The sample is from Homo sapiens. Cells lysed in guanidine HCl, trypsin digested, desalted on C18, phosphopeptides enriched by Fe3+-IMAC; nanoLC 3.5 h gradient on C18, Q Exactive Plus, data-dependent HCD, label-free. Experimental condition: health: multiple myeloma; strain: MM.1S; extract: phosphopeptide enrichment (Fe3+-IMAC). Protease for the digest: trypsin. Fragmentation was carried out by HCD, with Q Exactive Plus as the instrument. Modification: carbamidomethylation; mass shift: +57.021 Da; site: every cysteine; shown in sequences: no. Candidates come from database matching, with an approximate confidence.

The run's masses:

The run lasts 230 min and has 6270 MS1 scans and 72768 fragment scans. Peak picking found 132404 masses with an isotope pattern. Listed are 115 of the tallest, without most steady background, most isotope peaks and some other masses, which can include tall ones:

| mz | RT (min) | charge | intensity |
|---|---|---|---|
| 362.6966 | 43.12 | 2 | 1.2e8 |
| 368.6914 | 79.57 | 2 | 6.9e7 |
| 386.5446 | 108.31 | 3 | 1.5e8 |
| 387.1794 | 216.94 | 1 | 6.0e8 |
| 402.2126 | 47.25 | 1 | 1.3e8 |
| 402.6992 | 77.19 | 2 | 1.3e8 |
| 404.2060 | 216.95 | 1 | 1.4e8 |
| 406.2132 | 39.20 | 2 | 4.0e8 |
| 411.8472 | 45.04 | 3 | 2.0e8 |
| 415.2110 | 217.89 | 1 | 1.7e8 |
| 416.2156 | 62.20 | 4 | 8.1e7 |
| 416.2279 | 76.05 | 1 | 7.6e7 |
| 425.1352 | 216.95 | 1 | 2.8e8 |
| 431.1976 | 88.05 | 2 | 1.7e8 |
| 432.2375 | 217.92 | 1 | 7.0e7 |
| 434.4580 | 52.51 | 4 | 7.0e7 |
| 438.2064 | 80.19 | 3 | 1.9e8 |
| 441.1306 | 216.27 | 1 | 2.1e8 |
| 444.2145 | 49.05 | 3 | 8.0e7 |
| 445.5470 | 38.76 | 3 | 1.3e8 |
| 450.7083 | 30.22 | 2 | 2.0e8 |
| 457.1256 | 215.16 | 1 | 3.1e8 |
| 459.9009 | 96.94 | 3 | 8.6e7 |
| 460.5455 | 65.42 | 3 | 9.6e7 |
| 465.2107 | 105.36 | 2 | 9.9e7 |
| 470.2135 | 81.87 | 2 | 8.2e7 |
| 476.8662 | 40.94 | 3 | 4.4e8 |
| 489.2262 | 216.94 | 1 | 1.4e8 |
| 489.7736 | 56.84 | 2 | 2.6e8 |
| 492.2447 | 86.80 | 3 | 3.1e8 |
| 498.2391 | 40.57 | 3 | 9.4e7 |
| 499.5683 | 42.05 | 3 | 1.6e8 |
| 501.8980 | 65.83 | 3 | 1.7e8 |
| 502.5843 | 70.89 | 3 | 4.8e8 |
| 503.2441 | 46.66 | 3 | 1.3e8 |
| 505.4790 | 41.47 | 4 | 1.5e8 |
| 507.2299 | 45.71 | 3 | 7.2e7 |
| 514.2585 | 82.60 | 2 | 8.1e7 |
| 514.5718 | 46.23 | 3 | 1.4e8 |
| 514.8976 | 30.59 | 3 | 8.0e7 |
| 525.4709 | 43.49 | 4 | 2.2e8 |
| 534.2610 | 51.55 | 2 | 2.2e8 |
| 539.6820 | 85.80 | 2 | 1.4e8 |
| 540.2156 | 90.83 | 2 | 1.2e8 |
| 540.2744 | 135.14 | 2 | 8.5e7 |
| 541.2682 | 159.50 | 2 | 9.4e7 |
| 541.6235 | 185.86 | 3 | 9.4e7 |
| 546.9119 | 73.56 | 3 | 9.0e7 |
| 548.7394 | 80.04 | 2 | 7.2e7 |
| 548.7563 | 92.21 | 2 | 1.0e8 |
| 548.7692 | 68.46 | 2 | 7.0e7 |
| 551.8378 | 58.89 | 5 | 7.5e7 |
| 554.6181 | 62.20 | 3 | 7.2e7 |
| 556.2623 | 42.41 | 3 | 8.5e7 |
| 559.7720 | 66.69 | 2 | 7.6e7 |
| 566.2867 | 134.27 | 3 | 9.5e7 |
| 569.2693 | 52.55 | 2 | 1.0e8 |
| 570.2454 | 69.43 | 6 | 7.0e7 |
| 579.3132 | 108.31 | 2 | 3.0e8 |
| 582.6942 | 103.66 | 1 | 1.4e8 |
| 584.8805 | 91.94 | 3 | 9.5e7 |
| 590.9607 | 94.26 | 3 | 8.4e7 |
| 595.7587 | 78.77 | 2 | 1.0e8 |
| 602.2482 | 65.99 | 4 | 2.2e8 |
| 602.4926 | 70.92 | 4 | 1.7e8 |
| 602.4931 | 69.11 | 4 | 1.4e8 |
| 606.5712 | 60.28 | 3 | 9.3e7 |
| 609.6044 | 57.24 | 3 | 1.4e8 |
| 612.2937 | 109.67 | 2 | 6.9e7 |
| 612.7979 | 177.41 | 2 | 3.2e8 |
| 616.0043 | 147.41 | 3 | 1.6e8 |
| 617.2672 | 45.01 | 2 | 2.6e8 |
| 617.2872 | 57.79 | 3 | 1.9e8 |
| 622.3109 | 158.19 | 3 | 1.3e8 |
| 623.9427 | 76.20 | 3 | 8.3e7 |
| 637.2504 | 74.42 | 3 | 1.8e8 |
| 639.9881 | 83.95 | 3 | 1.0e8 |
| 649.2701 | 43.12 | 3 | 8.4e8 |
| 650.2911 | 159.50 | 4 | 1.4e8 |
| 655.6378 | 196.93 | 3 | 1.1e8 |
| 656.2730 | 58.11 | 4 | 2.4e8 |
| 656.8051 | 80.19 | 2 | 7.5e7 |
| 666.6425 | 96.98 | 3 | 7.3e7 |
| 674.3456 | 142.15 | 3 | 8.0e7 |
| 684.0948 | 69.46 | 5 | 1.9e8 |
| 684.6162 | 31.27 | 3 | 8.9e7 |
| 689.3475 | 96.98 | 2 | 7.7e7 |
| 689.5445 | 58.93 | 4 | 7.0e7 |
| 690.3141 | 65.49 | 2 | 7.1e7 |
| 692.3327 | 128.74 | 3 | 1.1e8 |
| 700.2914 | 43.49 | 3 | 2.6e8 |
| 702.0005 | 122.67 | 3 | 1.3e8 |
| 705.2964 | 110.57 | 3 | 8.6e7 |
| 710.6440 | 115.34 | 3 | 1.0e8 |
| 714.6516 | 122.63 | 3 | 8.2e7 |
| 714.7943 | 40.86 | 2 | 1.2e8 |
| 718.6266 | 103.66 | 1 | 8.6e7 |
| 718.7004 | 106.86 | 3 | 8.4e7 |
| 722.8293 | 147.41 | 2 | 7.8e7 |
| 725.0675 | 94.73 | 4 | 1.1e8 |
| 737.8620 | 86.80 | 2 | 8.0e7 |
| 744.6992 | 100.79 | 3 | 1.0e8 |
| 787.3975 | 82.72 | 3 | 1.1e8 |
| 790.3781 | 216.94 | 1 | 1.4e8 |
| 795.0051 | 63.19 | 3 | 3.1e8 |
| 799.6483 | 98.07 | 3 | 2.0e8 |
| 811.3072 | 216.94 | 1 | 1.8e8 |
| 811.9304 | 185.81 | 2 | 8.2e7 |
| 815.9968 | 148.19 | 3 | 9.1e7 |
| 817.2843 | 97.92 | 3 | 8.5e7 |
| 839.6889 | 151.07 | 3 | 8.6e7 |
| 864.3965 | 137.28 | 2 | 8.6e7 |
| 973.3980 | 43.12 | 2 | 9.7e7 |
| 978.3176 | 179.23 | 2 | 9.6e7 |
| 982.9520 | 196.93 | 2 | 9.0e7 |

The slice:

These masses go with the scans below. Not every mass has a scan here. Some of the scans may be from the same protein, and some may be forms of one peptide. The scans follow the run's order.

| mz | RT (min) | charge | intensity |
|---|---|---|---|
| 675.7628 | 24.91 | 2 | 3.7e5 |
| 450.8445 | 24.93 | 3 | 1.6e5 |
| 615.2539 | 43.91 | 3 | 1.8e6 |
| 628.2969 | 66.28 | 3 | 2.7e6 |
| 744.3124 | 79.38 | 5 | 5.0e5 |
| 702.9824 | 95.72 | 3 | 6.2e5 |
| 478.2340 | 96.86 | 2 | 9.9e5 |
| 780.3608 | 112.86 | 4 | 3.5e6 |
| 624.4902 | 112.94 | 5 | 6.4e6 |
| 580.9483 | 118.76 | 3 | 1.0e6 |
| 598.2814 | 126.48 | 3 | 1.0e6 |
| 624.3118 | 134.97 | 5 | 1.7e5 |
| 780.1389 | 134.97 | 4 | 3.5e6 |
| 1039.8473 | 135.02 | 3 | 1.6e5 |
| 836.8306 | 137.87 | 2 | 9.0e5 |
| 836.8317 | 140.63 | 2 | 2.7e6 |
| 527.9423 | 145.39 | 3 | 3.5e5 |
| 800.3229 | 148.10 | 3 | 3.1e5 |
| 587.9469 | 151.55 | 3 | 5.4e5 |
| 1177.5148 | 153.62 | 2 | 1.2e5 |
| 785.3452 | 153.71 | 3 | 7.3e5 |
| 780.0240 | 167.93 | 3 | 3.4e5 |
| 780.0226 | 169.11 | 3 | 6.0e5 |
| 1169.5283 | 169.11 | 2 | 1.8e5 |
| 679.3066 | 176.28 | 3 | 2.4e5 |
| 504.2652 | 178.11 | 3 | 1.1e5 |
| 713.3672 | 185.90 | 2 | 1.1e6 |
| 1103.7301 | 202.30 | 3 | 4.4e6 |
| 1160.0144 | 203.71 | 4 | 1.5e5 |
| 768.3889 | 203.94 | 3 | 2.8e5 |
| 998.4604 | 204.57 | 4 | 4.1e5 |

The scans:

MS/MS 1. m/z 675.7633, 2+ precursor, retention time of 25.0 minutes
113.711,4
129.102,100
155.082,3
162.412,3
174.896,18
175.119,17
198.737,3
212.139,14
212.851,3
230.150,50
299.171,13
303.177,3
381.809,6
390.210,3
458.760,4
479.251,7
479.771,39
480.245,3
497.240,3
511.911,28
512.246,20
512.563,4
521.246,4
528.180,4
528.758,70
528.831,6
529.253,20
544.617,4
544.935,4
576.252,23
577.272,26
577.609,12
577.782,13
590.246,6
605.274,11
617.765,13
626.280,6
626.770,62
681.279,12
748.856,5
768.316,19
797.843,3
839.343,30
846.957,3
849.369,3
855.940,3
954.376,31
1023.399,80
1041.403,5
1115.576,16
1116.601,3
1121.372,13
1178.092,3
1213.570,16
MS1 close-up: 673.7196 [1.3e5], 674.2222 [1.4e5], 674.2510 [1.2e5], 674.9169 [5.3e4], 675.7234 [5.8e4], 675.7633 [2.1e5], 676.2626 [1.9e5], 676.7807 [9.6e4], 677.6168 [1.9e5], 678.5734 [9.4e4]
Candidate: TKS[+79.9663]DASCMSQR, secure
Protein: Ras association domain-containing protein 4 (RASSF4, Q9H2L5)
Fragment annotation: y1 (175.119), y2 (303.177), y3 (390.210), y4 (521.246), y5 (681.279), y6 (768.316), y7 (839.343), y8 (954.376), y9 (1121.372), b2 (230.150), y9-H3PO4 (1023.399), y10-H3PO4 2+ (576.252), b2-H2O (212.139), b3-H3PO4 (299.171), parent-H3PO4 2+ (626.770)

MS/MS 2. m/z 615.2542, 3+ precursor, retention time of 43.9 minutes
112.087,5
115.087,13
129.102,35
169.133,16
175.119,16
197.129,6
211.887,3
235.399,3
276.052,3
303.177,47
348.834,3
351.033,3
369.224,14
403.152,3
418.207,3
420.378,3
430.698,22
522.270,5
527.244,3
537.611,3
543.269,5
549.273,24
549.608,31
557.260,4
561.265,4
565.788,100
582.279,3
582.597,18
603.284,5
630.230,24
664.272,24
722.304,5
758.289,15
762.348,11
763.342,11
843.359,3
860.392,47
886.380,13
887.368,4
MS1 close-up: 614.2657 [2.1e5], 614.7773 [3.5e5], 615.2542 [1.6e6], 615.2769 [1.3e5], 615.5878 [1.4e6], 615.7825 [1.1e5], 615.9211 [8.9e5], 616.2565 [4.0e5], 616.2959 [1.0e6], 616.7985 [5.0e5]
Candidate: S[+79.9663]CREDQKPVMDDQR, secure
Protein: HLA class II histocompatibility antigen gamma chain (CD74, P04233)
Fragment annotation: y1 (175.119), y2 (303.177), y3 (418.207), y5 (664.272), y6 (763.342), y7 (860.392), y7 2+ (430.698), y7-NH3 (843.359), b5-H3PO4 (630.230), b6-H3PO4 (758.289), b7-H3PO4 (886.380), b12-H3PO4 2+ (722.304), parent-H3PO4 3+ (582.597), PV-CO internal (169.133), PV internal (197.129), R-NH3 immonium (112.087)

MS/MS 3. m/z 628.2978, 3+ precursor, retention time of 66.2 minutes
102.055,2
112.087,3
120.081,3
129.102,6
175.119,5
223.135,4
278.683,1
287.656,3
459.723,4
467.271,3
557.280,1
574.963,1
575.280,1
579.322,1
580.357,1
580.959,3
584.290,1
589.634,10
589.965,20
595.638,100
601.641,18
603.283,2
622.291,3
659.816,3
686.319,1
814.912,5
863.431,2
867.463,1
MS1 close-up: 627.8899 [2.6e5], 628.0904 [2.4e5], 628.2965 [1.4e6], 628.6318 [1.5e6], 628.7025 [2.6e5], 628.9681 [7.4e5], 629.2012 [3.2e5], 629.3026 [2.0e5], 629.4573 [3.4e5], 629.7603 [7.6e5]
Candidate: RLQS[+79.9663]IGTENTEENRR, secure
Protein: Fructose-bisphosphate aldolase A (ALDOA, P04075)
Fragment annotation: y1 (175.119), y3 2+ (223.135), y4 2+ (287.656), y7 2+ (459.723), y10 2+ (603.283), y11 2+ (659.816), y4-NH3 (557.280), y5-NH3 (686.319), y14-H3PO4 2+ (814.912), b4-H3PO4 (467.271), b5-H3PO4 (580.357), b8-H3PO4 (867.463), parent-H3PO4 3+ (595.638), parent-H2O 3+ (622.291), E immonium (102.055), R-NH3 immonium (112.087)

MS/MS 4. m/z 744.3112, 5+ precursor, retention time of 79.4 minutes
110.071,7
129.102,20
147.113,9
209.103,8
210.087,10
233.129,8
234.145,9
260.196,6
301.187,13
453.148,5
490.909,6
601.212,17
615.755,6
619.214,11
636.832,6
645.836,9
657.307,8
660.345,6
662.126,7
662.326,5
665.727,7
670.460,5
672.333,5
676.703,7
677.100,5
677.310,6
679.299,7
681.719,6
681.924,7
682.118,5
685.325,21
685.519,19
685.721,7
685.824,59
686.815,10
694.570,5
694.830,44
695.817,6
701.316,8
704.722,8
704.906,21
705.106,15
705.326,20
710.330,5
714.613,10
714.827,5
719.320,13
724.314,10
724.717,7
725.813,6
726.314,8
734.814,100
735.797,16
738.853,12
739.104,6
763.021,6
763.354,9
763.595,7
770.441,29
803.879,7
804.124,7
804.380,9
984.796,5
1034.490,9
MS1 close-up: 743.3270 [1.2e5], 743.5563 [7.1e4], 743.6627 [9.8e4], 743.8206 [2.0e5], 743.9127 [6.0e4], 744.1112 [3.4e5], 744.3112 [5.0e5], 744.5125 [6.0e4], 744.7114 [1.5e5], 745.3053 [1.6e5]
Candidate: unassigned

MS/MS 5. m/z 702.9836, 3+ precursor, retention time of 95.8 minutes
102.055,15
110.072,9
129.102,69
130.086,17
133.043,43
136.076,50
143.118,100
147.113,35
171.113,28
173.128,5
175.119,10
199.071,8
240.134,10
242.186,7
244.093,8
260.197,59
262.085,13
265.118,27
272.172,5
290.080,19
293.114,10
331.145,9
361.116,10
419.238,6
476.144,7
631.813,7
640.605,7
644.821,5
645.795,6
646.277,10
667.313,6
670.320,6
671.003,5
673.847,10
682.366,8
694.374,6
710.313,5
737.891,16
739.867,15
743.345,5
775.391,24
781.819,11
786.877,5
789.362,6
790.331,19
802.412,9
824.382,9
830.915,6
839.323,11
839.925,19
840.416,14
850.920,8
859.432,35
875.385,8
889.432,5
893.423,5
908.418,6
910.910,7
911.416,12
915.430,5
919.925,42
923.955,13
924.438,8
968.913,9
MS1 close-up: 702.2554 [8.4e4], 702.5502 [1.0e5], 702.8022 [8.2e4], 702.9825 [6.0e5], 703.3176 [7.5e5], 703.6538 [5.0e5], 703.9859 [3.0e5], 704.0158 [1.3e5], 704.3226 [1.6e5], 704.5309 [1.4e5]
Candidate: AVCEADQS[+79.9663]HGGPRSLSDIK, uncertain; or AVCEADQSHGGPRS[+79.9663]LSDIK, outside chance; or AVCEADQSHGGPRSLS[+79.9663]DIK, outside chance
Too few site-determining ions to place the modification firmly.
Protein: TRAF-type zinc finger domain-containing protein 1 (TRAFD1, O14545)
Fragment annotation for the first candidate: y1 (147.113), y2 (260.197), y12 2+ (667.313), y15 2+ (824.382), y17 2+ (968.913), y17 3+ (646.277), b2 (171.113), b3 (331.145), y1-H2O (129.102), y1-NH3 (130.086), y2-H2O (242.186), y14-H3PO4 2+ (739.867), y15-H3PO4 2+ (775.391), y17-H3PO4 2+ (919.925), b17-H3PO4 2+ (875.385), a2 (143.118), parent-H3PO4 3+ (670.320), DQ internal (244.093), CE-CO internal (262.085), CE internal (290.080), CEA internal (361.116), CEAD internal (476.144), E immonium (102.055), H immonium (110.072), C(cam) immonium (133.043)

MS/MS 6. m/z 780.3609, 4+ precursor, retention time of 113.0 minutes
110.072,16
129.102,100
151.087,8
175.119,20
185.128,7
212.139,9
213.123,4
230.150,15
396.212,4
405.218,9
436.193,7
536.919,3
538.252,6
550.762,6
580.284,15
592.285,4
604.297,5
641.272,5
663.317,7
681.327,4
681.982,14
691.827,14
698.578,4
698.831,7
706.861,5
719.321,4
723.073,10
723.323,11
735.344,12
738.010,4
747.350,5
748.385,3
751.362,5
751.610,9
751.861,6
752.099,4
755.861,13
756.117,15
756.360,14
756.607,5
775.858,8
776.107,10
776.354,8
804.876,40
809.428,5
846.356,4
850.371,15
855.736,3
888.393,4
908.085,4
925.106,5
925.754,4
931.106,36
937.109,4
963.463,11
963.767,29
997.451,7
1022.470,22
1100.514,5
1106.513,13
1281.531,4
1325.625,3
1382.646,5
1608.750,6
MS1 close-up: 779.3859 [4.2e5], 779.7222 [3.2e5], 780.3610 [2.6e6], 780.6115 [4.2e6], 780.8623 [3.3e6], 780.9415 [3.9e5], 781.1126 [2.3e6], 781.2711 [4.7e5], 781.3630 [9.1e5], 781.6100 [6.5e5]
Candidate: KTPEGRAS[+79.9663]PAPGSGHPEGPGAHLDMNSLDR, secure
Protein: Mitochondrial import receptor subunit TOM70 (TOMM70, O94826)
Fragment annotation: y1 (175.119), y6 (735.344), y7 (850.371), y8 (963.463), y9 (1100.514), y9 2+ (550.762), y12 (1325.625), y12 2+ (663.317), y13 (1382.646), y13 2+ (691.827), y15 (1608.750), y15 2+ (804.876), y15 3+ (536.919), y20 2+ (1022.470), y20 3+ (681.982), y22 2+ (1106.513), y22 3+ (738.010), y26 3+ (888.393), y28 3+ (963.767), y28 4+ (723.073), y29 3+ (997.451), b2 (230.150), b10 2+ (538.252), b22 3+ (719.321), y14-H2O 2+ (747.350), b2-H2O (212.139), b2-NH3 (213.123), b8-H3PO4 (809.428), b8-H3PO4 2+ (405.218), b15-H3PO4 2+ (706.861), parent-H3PO4 4+ (755.861), parent-H2O 4+ (775.858), parent-NH3 4+ (776.107), PGSGH internal (436.193), H immonium (110.072), y28 4+ iso1 (723.323), parent-H3PO4 4+ iso1 (756.117), parent-NH3 4+ iso1 (776.354)

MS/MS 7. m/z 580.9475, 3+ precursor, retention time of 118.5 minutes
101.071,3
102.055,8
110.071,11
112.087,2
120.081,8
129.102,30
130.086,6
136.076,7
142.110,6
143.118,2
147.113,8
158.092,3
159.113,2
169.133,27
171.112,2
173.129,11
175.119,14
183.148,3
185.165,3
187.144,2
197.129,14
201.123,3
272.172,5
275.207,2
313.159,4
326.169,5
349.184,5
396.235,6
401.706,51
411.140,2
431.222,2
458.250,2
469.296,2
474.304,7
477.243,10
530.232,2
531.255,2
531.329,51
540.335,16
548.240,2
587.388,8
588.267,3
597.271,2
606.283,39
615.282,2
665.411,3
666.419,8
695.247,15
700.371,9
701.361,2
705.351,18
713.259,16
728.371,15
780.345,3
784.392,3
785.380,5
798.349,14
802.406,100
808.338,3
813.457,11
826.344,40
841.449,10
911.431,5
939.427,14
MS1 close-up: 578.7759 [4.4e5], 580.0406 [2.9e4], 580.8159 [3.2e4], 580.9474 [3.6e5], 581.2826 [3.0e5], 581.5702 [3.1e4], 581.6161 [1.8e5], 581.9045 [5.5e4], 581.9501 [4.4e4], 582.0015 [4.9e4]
Candidate: RS[+79.9663]SGTSGLLPVEQSSR, uncertain; or RSS[+79.9663]GTSGLLPVEQSSR, outside chance; or RSSGT[+79.9663]SGLLPVEQSSR, outside chance
Too few site-determining ions to place the modification firmly.
Protein: cGMP-inhibited 3',5'-cyclic phosphodiesterase 3B (PDE3B, Q13370)
Fragment annotation for the first candidate: y1 (175.119), y3 (349.184), y4 (477.243), y5 (606.283), y6 (705.351), y7 (802.406), y7 2+ (401.706), y8 2+ (458.250), b3 (411.140), b7 (713.259), b8 (826.344), b9 (939.427), y1-NH3 (158.092), y5-H2O (588.267), y7-H2O (784.392), y7-NH3 (785.380), y14-H2O 2+ (700.371), b3-H3PO4 (313.159), b7-H3PO4 (615.282), b7-H2O (695.247), b8-H3PO4 (728.371), b8-H2O (808.338), b9-H3PO4 (841.449), a8 (798.349), a9 (911.431), GL-CO internal (143.118), PV-CO internal (169.133), GL internal (171.112), PV internal (197.129), PVE internal (326.169), Q immonium (101.071), E immonium (102.055), R-NH3 immonium (112.087)

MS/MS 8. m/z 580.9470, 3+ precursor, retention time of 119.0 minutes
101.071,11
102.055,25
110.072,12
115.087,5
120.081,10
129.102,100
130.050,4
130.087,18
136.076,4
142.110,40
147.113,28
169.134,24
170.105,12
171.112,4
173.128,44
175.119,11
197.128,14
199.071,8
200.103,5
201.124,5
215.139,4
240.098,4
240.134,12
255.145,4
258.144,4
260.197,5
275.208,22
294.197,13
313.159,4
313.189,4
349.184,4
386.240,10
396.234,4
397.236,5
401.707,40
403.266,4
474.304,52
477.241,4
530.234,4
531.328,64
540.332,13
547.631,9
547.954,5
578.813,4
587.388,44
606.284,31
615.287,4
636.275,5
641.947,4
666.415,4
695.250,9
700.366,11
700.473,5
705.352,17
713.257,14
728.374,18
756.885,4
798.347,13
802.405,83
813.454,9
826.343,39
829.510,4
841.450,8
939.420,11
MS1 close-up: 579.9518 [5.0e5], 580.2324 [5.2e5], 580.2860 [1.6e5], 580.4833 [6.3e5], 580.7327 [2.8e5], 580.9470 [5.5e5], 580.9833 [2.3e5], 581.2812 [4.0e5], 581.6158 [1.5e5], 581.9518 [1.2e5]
Candidate: RSSGT[+79.9663]SGLLPVEQSSR, outside chance; or RSS[+79.9663]GTSGLLPVEQSSR, outside chance; or RS[+79.9663]SGTSGLLPVEQSSR, outside chance; or RSSGTS[+79.9663]GLLPVEQSSR, outside chance
Too few site-determining ions to place the modification firmly.
Protein: cGMP-inhibited 3',5'-cyclic phosphodiesterase 3B (PDE3B, Q13370)
Fragment annotation for the first candidate: y1 (175.119), y3 (349.184), y4 (477.241), y5 (606.284), y6 (705.352), y7 (802.405), y7 2+ (401.707), b7 (713.257), b8 (826.343), y14-H3PO4 2+ (700.366), b3-H2O (313.159), b7-H3PO4 (615.287), b7-H2O (695.250), b8-H3PO4 (728.374), b9-H3PO4 (841.450), a8 (798.347), SGL-H2O internal (240.134), SGL internal (258.144), Q immonium (101.071), E immonium (102.055)

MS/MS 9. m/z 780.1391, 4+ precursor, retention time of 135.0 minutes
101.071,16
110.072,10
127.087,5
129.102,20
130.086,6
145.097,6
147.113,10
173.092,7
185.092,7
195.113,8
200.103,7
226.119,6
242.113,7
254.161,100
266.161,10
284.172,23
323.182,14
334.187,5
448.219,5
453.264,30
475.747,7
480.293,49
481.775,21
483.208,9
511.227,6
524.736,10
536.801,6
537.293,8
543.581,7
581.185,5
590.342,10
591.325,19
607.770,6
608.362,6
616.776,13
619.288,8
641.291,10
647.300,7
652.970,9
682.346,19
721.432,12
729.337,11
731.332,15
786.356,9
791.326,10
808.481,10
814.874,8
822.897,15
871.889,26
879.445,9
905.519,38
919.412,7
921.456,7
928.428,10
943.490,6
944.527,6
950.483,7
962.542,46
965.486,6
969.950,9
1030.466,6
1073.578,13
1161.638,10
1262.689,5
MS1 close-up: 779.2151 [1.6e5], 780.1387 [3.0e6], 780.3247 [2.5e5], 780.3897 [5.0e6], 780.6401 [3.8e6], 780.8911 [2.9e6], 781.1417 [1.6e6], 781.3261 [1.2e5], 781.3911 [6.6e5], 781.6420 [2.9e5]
Candidate: RPS[+79.9663]CPLKEPSPQNGNITAQGPSIQPVHK, secure
Protein: Ras association domain-containing protein 4 (RASSF4, Q9H2L5)
Fragment annotation: y1 (147.113), y2 (284.172), y4 (480.293), y6 (721.432), y8 (905.519), y8 2+ (453.264), y9 (962.542), y9 2+ (481.775), y11 (1161.638), y12 (1262.689), y18 2+ (943.490), b2 (254.161), b4 (581.185), b6 (791.326), b7 (919.412), b8 2+ (524.736), b10 2+ (616.776), b12 2+ (729.337), b13 2+ (786.356), b14 2+ (814.874), b14 3+ (543.581), b15 2+ (871.889), b16 2+ (928.428), b16 3+ (619.288), b17 3+ (652.970), y1-H2O (129.102), y1-NH3 (130.086), y2-H2O (266.161), y5-NH3 (591.325), y9-H2O (944.527), y10-NH3 (1073.578), y10-H2O 2+ (536.801), y10-NH3 2+ (537.293), b3-H3PO4 (323.182), b4-H3PO4 (483.208), b4-H3PO4 2+ (242.113), b8-H3PO4 (950.483), b8-H3PO4 2+ (475.747), b10-H2O 2+ (607.770), b15-H3PO4 2+ (822.897), b16-H3PO4 2+ (879.445), b17-H2O 2+ (969.950), b18-H3PO4 2+ (965.486), TA-CO internal (145.097), TA internal (173.092), PS internal (185.092), AQ internal (200.103), PQ internal (226.119), PVH internal (334.187), PQNGN internal (511.227), Q immonium (101.071), H immonium (110.072)

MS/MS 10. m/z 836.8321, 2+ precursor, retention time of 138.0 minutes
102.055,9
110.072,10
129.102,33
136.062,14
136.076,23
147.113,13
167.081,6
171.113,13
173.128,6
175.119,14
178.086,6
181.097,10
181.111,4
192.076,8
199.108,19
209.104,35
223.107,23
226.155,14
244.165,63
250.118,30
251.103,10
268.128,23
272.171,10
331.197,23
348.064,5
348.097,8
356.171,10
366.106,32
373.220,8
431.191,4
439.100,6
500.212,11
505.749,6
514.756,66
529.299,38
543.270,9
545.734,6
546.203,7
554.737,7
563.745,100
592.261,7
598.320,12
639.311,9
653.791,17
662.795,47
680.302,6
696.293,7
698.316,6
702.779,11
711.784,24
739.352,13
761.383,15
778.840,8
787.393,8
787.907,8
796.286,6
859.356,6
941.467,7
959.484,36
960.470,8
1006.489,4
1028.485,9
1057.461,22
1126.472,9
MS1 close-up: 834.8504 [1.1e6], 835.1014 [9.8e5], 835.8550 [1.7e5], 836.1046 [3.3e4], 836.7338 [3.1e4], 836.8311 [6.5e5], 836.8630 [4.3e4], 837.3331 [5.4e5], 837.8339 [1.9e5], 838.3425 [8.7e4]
Candidate: YSPTS[+79.9663]PTYS[+79.9663]PTSPK, secure
Protein: DNA-directed RNA polymerase II subunit RPB1 (POLR2A, P24928)
Fragment annotation: y1 (147.113), y2 (244.165), y3 (331.197), y5 (529.299), y6 (696.293), y7 (859.356), y9 (1057.461), y12 2+ (711.784), b2 (251.103), y1-H2O (129.102), y2-H2O (226.155), y6-H3PO4 (598.320), y7-H3PO4 (761.383), y9-H3PO4 (959.484), y10-H3PO4 (1126.472), y10-H3PO4 2+ (563.745), y12-H3PO4 2+ (662.795), y12-H2O 2+ (702.779), b4-H2O (431.191), b7-H2O (796.286), a2 (223.107), PT-CO internal (171.113), PT-H2O internal (181.097), PT internal (199.108), PTS[+79.9663]-H2O internal (348.097), PTS[+79.9663] internal (366.106), Y immonium (136.076)

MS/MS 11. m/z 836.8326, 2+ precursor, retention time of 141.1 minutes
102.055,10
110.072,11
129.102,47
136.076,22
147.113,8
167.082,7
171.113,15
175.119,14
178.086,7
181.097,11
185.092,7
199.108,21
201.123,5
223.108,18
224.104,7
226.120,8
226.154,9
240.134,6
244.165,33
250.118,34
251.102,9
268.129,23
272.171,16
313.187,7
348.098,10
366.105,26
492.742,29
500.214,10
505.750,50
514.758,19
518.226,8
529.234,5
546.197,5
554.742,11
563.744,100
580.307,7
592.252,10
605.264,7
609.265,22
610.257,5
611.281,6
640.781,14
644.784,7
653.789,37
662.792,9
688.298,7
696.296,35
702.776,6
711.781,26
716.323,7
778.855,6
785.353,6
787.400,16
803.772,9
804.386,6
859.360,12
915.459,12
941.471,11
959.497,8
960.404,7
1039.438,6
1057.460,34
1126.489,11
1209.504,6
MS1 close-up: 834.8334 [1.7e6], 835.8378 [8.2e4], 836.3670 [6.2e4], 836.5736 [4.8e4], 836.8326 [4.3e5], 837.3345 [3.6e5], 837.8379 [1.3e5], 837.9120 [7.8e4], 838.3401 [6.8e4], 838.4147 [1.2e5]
Same precursor as scan 10, but 3 min later. A modification may sit on another residue here, which would move the fragments between the two sites. Shared peaks include that scan's b2, y1, y2, y6, y7, y9 and y12 2+.
Candidate: YSPTS[+79.9663]PTYSPTS[+79.9663]PK, probable
Protein: DNA-directed RNA polymerase II subunit RPB1 (POLR2A, P24928)
Fragment annotation: y1 (147.113), y2 (244.165), y5 (609.265), y6 (696.296), y7 (859.360), y8 (960.404), y9 (1057.460), y9 2+ (529.234), y12 2+ (711.781), b2 (251.102), y1-H2O (129.102), y2-H2O (226.154), y3-H3PO4 (313.187), y10-H3PO4 (1126.489), y10-H3PO4 2+ (563.744), y12-H3PO4 2+ (662.792), y12-H2O 2+ (702.776), b5-H3PO4 (518.226), b7-H3PO4 (716.323), a2 (223.108), SP-H2O internal (167.082), PT-CO internal (171.113), PT-H2O internal (181.097), SP internal (185.092), PT internal (199.108), PTS[+79.9663]-H2O internal (348.098), PTS[+79.9663] internal (366.105), Y immonium (136.076)

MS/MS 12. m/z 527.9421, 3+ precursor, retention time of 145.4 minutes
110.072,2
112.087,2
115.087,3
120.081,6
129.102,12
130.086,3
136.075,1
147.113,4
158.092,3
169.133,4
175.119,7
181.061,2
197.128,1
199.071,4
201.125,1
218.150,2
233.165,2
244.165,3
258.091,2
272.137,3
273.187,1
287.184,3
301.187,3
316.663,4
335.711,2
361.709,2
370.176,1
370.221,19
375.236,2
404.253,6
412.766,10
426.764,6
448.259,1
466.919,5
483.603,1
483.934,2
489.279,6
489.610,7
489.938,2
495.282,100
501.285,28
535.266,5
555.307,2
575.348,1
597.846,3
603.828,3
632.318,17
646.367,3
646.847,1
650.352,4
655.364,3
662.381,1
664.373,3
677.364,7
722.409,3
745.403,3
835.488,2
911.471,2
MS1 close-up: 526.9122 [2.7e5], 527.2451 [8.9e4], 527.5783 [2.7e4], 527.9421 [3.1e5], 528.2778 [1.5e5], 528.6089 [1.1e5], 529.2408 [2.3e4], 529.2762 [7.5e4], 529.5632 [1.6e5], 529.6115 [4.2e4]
Candidate: IFRRPS[+79.9663]LPCISR, secure
Protein: cGMP-inhibited 3',5'-cyclic phosphodiesterase 3B (PDE3B, Q13370)
Fragment annotation: y1 (175.119), y3 (375.236), y4 (535.266), y5 (632.318), y5 2+ (316.663), y6 (745.403), b4 2+ (287.184), b5 2+ (335.711), y1-NH3 (158.092), y8-H3PO4 (911.471), b6-H3PO4 2+ (370.221), b7-H3PO4 2+ (426.764), b9-H3PO4 2+ (555.307), b11-H3PO4 2+ (655.364), a2 (233.165), parent-H3PO4 3+ (495.282), IS internal (201.125), PC internal (258.091), R-NH3 immonium (112.087), F immonium (120.081)

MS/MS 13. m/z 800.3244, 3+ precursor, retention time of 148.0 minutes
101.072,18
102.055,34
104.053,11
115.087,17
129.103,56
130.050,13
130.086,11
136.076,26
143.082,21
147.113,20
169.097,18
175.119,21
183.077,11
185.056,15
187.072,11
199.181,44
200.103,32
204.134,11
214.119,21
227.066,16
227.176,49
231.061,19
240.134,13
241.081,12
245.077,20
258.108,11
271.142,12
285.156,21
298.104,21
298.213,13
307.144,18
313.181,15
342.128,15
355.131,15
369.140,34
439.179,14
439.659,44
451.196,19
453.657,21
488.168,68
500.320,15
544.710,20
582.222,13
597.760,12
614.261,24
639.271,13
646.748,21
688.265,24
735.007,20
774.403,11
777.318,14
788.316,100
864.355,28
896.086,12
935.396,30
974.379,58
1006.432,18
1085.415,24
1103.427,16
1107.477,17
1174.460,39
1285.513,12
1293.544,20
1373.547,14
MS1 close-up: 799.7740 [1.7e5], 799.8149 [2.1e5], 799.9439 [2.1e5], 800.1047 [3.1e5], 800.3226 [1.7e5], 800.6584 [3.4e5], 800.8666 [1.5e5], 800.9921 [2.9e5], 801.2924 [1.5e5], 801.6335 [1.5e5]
Candidate: RRS[+79.9663]S[+79.9663]CVSLGETAASYYGSCK, probable
Protein: cGMP-inhibited 3',5'-cyclic phosphodiesterase 3B (PDE3B, Q13370)
Fragment annotation: y1 (147.113), y2 (307.144), y4 (451.196), y5 (614.261), y6 (777.318), y7 (864.355), y8 (935.396), y9 (1006.432), y10 (1107.477), y12 (1293.544), b6 2+ (453.657), b9 2+ (582.222), b10 2+ (646.748), y1-H2O (129.103), y1-NH3 (130.086), b5-H3PO4 2+ (355.131), b7-H2O 2+ (488.168), b8-H2O 2+ (544.710), b10-H3PO4 2+ (597.760), b11-H2O 2+ (688.265), E immonium (102.055), Y immonium (136.076)

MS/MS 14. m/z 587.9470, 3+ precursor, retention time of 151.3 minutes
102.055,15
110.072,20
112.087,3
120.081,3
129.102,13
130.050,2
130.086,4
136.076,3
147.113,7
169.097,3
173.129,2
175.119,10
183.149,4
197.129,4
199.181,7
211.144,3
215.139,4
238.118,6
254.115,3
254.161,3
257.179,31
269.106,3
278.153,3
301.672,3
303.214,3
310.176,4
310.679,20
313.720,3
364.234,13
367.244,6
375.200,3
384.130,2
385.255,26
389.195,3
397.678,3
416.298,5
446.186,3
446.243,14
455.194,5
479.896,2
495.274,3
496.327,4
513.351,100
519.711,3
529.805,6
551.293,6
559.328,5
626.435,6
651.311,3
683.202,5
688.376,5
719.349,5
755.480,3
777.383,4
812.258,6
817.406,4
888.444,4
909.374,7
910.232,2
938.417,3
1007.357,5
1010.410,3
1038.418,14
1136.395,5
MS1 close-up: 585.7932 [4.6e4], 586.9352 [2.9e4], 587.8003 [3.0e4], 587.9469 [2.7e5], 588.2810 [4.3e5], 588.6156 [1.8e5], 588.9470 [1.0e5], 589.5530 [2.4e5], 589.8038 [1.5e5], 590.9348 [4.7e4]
Candidate: LLHMDS[+79.9663]DDEIPIRK, secure
Protein: Centrosome and spindle pole-associated protein 1 (CSPP1, Q1MSJ5)
Fragment annotation: y1 (147.113), y2 (303.214), y3 (416.298), y4 (513.351), y4 2+ (257.179), y5 (626.435), y5 2+ (313.720), y6 (755.480), b3 (364.234), b4 (495.274), b8 (1007.357), b9 (1136.395), y1-H2O (129.102), y1-NH3 (130.086), y4-NH3 (496.327), y12-H3PO4 2+ (719.349), b7-H3PO4 2+ (397.678), b8-H3PO4 (909.374), b8-H3PO4 2+ (455.194), b9-H3PO4 (1038.418), b9-H3PO4 2+ (519.711), a2 (199.181), IP-CO internal (183.149), IP internal (211.144), HM internal (269.106), PIR internal (367.244), E immonium (102.055), H immonium (110.072), R-NH3 immonium (112.087)

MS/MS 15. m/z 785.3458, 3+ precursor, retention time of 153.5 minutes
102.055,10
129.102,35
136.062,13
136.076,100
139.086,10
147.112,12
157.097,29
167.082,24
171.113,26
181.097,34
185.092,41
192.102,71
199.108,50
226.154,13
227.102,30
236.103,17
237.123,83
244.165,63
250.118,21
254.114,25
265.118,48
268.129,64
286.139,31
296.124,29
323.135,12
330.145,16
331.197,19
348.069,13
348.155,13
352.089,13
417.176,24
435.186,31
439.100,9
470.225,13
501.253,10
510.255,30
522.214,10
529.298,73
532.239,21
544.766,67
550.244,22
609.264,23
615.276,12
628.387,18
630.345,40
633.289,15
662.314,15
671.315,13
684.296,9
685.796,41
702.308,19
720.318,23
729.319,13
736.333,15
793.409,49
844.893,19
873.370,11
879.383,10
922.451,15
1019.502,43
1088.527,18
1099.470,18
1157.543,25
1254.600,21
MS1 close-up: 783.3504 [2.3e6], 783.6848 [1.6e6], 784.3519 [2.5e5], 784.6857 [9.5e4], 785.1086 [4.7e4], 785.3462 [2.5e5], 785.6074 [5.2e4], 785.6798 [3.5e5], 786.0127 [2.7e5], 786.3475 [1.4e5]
Candidate: YTPTSPSYSPSS[+79.9663]PEYTPTSPK, probable
Protein: DNA-directed RNA polymerase II subunit RPB1 (POLR2A, P24928)
Fragment annotation: y1 (147.112), y2 (244.165), y3 (331.197), y5 (529.298), y6 (630.345), y7 (793.409), y8 (922.451), y9 (1019.502), y9 2+ (510.255), y12 2+ (685.796), y13 2+ (729.319), b2 (265.118), y1-H2O (129.102), y2-H2O (226.154), y3-H2O 2+ (157.097), y9-H2O 2+ (501.253), y10-H3PO4 (1088.527), y10-H3PO4 2+ (544.766), b5-H2O (532.239), b8-H2O (879.383), a2 (237.123), SP-H2O internal (167.082), TP-CO internal (171.113), TP-H2O internal (181.097), SP internal (185.092), TP internal (199.108), PE internal (227.102), PTS-H2O internal (268.129), PTS internal (286.139), PSY-H2O internal (330.145), PSY internal (348.155), PSS[+79.9663] internal (352.089), SPSY internal (435.186), PTSPS internal (470.225), PTSPSY internal (633.289), E immonium (102.055), Y immonium (136.076)

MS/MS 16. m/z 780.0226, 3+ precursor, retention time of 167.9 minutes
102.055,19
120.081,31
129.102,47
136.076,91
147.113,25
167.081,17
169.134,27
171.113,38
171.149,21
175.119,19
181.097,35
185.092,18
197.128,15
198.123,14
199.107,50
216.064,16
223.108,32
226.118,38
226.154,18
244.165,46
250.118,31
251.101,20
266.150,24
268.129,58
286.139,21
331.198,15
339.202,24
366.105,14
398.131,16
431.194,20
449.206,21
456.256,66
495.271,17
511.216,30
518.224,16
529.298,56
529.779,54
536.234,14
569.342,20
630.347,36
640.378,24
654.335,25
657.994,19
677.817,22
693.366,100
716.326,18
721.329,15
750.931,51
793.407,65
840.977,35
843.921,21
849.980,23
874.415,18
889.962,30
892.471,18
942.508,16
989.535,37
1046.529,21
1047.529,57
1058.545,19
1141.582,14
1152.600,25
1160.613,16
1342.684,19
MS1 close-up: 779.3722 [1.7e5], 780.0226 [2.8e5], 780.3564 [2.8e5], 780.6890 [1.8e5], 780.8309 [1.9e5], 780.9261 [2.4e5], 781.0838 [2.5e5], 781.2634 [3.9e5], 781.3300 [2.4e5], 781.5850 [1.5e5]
Candidate: YSPTSPTYSPTS[+79.9663]PVYTPTSPK, probable
Protein: DNA-directed RNA polymerase II subunit RPB1 (POLR2A, P24928)
Fragment annotation: y1 (147.113), y2 (244.165), y3 (331.198), y5 (529.298), y6 (630.347), y7 (793.407), y8 (892.471), y9 (989.535), y9 2+ (495.271), y12 2+ (677.817), y13 2+ (721.329), b2 (251.101), b4 (449.206), b5 (536.234), y1-H2O (129.102), y2-H2O (226.154), y10-H3PO4 (1058.545), y10-H3PO4 2+ (529.779), b4-H2O (431.194), b5-H2O (518.224), b7-H2O (716.326), a2 (223.108), SPT-H2O internal (268.129), SPT internal (286.139), PTS[+79.9663] internal (366.105), Y immonium (136.076)

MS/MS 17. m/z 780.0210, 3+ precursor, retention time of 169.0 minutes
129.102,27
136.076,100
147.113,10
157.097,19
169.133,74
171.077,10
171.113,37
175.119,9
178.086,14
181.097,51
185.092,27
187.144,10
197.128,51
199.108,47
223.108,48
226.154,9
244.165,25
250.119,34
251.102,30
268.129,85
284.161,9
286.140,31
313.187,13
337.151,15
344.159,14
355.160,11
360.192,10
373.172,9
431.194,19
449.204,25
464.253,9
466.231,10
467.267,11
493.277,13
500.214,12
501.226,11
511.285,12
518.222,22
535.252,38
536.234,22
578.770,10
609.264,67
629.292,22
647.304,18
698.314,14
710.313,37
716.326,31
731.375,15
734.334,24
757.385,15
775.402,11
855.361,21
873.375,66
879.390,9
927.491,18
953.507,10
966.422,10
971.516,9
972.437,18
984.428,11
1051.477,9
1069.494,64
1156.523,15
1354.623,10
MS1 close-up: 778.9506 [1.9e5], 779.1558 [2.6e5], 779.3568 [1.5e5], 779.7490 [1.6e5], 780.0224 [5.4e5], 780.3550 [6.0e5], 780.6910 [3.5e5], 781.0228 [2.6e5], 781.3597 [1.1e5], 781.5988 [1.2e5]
The same precursor as scan 16. A modification may sit on another residue here, which would move the fragments between the two sites. Shared peaks include that scan's b2, b4, b5, y1 and y2.
Candidate: YSPTSPTYSPTSPVYTPTS[+79.9663]PK, secure
Protein: DNA-directed RNA polymerase II subunit RPB1 (POLR2A, P24928)
Fragment annotation: y1 (147.113), y2 (244.165), y5 (609.264), y6 (710.313), y7 (873.375), y8 (972.437), y9 (1069.494), y9 2+ (535.252), y10 (1156.523), y10 2+ (578.770), y11 2+ (629.292), y12 (1354.623), b2 (251.102), b4 (449.204), b5 (536.234), b7 (734.334), b9 (984.428), y1-H2O (129.102), y2-H2O (226.154), y3-H3PO4 (313.187), y3-H3PO4 2+ (157.097), y5-H3PO4 (511.285), y7-H3PO4 (775.402), y7-H2O (855.361), y9-H3PO4 (971.516), y9-H2O (1051.477), b4-H2O (431.194), b5-H2O (518.222), b7-H2O (716.326), b8-H2O (879.390), b9-H2O (966.422), a2 (223.108), PV-CO internal (169.133), PT-CO internal (171.113), PT-H2O internal (181.097), SP internal (185.092), PV internal (197.128), PT internal (199.108), SPT-H2O internal (268.129), SPV internal (284.161), SPT internal (286.140), PVY internal (360.192), SPTS internal (373.172), PTSPTY internal (647.304), Y immonium (136.076)

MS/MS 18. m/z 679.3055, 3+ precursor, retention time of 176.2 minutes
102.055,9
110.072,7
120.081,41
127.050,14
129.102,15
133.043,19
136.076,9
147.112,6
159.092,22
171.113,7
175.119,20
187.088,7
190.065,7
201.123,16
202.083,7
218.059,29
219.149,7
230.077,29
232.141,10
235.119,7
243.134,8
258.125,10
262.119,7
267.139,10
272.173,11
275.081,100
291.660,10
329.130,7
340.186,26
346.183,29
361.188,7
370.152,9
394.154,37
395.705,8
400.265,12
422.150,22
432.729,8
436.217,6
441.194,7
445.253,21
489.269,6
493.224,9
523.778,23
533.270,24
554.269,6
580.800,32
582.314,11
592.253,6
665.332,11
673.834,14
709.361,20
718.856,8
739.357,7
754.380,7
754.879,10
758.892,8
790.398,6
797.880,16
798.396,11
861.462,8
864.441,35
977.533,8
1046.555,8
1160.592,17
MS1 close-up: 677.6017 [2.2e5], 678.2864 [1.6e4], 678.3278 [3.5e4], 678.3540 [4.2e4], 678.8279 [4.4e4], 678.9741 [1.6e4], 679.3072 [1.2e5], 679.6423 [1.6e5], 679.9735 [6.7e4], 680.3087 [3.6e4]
Candidate: CGGFVAWNS[+79.9663]LGQPHVNGR, secure
Protein: Protein phosphatase Mn(2+)-dependent 1K (PPM1K, Q8N3J5)
Fragment annotation: y1 (175.119), y2 (232.141), y3 (346.183), y4 (445.253), y5 (582.314), y5 2+ (291.660), y6 2+ (340.186), y8 (864.441), y8 2+ (432.729), y9 (977.533), y9 2+ (489.269), b2 (218.059), b3 (275.081), b4 (422.150), b6 (592.253), y7-NH3 (790.398), y7-NH3 2+ (395.705), y10-H3PO4 (1046.555), y10-H3PO4 2+ (523.778), y11-H3PO4 (1160.592), y11-H3PO4 2+ (580.800), y12-H3PO4 2+ (673.834), y13-H3PO4 2+ (709.361), y14-H3PO4 2+ (758.892), a1 (133.043), a2 (190.065), a4 (394.154), VA internal (171.113), PH internal (235.119), AW internal (258.125), GGF internal (262.119), GGFV internal (361.188), H immonium (110.072), F immonium (120.081), W immonium (159.092)

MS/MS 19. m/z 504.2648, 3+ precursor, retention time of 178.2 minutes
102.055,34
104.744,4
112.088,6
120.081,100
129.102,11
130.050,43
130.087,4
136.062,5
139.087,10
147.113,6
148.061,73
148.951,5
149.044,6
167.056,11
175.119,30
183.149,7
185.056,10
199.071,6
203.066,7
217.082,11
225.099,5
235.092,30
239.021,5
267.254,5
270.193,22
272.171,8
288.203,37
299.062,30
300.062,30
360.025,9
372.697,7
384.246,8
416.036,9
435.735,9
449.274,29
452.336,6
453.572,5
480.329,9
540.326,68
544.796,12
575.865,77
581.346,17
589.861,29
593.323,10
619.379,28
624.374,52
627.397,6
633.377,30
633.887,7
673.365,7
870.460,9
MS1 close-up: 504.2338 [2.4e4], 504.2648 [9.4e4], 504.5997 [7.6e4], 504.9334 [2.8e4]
Candidate: RLPIFNRIS[+79.9663]VSE, secure
Protein: mRNA decay activator protein ZFP36 (ZFP36, P26651)
Fragment annotation: y1 (148.061), y2 (235.092), b2 (270.193), b4 (480.329), b5 (627.397), b7 2+ (449.274), y1-H2O (130.050), y2-H2O (217.082), b3-H2O 2+ (175.119), b9-H3PO4 2+ (540.326), b10-H3PO4 2+ (589.861), b11-H3PO4 2+ (633.377), b11-H2O 2+ (673.365), a4 (452.336), E immonium (102.055), R-NH3 immonium (112.088), F immonium (120.081)

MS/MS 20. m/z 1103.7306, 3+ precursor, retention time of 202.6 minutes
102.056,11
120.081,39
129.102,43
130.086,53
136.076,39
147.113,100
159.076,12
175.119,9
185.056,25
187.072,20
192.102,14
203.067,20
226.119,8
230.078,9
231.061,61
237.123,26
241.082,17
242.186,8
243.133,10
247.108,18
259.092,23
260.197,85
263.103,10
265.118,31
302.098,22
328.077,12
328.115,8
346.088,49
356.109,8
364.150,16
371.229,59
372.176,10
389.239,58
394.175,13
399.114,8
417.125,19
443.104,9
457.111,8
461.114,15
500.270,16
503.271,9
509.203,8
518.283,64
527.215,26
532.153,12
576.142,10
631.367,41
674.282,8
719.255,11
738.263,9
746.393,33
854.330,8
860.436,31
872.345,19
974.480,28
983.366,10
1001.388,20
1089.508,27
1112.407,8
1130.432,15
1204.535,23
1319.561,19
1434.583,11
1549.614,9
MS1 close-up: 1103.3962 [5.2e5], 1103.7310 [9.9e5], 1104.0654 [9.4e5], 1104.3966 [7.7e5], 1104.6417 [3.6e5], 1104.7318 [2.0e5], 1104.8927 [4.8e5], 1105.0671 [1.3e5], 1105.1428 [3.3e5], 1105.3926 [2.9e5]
Candidate: unidentified

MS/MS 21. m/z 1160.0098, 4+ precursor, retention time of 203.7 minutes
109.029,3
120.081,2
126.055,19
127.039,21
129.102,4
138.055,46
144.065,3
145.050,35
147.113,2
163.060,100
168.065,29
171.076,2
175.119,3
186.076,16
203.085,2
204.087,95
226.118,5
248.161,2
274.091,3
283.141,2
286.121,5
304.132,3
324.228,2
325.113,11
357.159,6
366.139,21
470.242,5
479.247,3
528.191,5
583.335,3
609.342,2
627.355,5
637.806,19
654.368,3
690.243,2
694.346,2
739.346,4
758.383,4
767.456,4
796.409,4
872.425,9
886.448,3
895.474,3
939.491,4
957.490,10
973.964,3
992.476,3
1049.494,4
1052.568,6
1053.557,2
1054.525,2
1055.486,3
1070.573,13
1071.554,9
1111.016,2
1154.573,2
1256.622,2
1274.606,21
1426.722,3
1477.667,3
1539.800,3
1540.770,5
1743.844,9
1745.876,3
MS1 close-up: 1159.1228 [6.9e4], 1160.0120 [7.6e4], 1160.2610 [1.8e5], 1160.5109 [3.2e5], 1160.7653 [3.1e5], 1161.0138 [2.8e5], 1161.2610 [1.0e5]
Candidate: none found

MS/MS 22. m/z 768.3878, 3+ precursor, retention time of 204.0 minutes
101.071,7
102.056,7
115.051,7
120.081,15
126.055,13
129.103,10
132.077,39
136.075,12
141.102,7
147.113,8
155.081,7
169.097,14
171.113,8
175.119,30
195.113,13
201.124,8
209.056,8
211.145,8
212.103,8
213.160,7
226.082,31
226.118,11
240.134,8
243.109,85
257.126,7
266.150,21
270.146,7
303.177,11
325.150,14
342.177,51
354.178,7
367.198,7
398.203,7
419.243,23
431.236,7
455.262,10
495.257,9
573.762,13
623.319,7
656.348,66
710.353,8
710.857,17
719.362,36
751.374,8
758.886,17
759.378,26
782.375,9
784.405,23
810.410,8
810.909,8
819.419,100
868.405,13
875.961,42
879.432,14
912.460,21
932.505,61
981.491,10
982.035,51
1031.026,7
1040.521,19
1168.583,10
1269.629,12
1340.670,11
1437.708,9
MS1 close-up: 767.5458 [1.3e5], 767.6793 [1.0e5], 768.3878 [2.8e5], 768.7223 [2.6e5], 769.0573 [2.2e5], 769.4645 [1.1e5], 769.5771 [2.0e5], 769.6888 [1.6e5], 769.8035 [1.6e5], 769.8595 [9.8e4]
Candidate: NQVIIPLVLS[+79.9663]PDRDEDLMR, probable
Protein: Mediator of RNA polymerase II transcription subunit 8 (MED8, Q96G25)
Fragment annotation: y1 (175.119), y3 (419.243), y9 2+ (573.762), y14 2+ (868.405), y16 2+ (981.491), y17 2+ (1031.026), b2 (243.109), b3 (342.177), b4 (455.262), y14-H3PO4 2+ (819.419), y15-H3PO4 2+ (875.961), y16-H3PO4 2+ (932.505), y17-H3PO4 2+ (982.035), b2-NH3 (226.082), b3-NH3 (325.150), IP internal (211.145), VI internal (213.160), Q immonium (101.071), E immonium (102.056)

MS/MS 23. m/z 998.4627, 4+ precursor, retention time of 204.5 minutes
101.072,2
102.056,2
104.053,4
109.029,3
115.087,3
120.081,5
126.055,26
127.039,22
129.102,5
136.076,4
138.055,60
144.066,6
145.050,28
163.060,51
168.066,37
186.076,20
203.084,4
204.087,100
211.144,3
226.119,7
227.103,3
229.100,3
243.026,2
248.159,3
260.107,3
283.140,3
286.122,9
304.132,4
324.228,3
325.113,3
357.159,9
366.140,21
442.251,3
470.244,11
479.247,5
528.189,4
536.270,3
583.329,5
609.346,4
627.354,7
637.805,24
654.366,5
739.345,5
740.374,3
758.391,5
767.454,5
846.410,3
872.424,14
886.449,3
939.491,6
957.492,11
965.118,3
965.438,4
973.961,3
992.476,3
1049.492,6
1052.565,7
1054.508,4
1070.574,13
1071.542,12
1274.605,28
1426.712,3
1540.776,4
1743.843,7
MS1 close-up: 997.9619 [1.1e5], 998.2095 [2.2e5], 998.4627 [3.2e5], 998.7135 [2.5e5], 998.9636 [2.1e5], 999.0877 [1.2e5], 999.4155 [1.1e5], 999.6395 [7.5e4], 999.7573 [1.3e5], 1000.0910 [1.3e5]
Candidate: no peptide assigned

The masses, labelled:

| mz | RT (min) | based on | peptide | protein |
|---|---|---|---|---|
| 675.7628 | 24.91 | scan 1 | TKS[+79.9663]DASCMSQR | RASSF4 |
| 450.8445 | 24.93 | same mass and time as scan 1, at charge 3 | TKS[+79.9663]DASCMSQR | RASSF4 |
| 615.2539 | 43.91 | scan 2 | S[+79.9663]CREDQKPVMDDQR | CD74 |
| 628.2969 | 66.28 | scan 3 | RLQS[+79.9663]IGTENTEENRR | ALDOA |
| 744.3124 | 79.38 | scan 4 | unlabelled | - |
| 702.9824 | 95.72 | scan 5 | AVCEADQS[+79.9663]HGGPRSLSDIK (site uncertain) | TRAFD1 |
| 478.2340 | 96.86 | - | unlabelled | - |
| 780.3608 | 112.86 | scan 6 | KTPEGRAS[+79.9663]PAPGSGHPEGPGAHLDMNSLDR | TOMM70 |
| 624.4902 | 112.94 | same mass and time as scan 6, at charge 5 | KTPEGRAS[+79.9663]PAPGSGHPEGPGAHLDMNSLDR | TOMM70 |
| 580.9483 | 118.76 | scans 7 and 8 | RS[+79.9663]SGTSGLLPVEQSSR (site uncertain) | PDE3B |
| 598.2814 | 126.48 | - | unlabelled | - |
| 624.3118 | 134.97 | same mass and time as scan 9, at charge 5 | RPS[+79.9663]CPLKEPSPQNGNITAQGPSIQPVHK | RASSF4 |
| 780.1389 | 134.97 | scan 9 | RPS[+79.9663]CPLKEPSPQNGNITAQGPSIQPVHK | RASSF4 |
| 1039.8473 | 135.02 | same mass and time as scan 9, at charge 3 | RPS[+79.9663]CPLKEPSPQNGNITAQGPSIQPVHK | RASSF4 |
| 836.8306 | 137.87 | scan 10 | YSPTS[+79.9663]PTYS[+79.9663]PTSPK | POLR2A |
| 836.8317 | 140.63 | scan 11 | YSPTS[+79.9663]PTYSPTS[+79.9663]PK | POLR2A |
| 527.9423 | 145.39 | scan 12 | IFRRPS[+79.9663]LPCISR | PDE3B |
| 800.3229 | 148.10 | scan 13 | RRS[+79.9663]S[+79.9663]CVSLGETAASYYGSCK | PDE3B |
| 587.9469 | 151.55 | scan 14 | LLHMDS[+79.9663]DDEIPIRK | CSPP1 |
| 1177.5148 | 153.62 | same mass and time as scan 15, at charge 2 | YTPTSPSYSPSS[+79.9663]PEYTPTSPK | POLR2A |
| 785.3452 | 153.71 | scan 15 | YTPTSPSYSPSS[+79.9663]PEYTPTSPK | POLR2A |
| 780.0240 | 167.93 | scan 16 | YSPTSPTYSPTS[+79.9663]PVYTPTSPK | POLR2A |
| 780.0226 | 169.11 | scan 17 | YSPTSPTYSPTSPVYTPTS[+79.9663]PK | POLR2A |
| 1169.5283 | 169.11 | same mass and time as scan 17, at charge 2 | YSPTSPTYSPTSPVYTPTS[+79.9663]PK | POLR2A |
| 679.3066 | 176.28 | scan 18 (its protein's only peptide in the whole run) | CGGFVAWNS[+79.9663]LGQPHVNGR | PPM1K (rests on one peptide) |
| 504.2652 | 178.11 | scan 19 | RLPIFNRIS[+79.9663]VSE | ZFP36 |
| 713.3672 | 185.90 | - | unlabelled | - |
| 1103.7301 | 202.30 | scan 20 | unlabelled | - |
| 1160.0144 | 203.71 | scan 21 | unlabelled | - |
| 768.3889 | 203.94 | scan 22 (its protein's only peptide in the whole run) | NQVIIPLVLS[+79.9663]PDRDEDLMR | MED8 (rests on one peptide) |
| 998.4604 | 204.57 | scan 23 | unlabelled | - |

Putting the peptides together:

- Scans 1 and 9: 2 peptides of Ras association domain-containing protein 4 (RASSF4, Q9H2L5). These scans cover residues 89-116 and 139-149 of its 321 residues.
- Scans 7, 8, 12 and 13: 3 peptides of cGMP-inhibited 3',5'-cyclic phosphodiesterase 3B (PDE3B, Q13370). These scans cover residues 293-324 and 440-455 of its 1112 residues.
- Scans 10, 11, 15, 16 and 17: 3 peptides of DNA-directed RNA polymerase II subunit RPB1 (POLR2A, P24928). These scans cover residues 1839-1859 and 1888-1922 of its 1970 residues.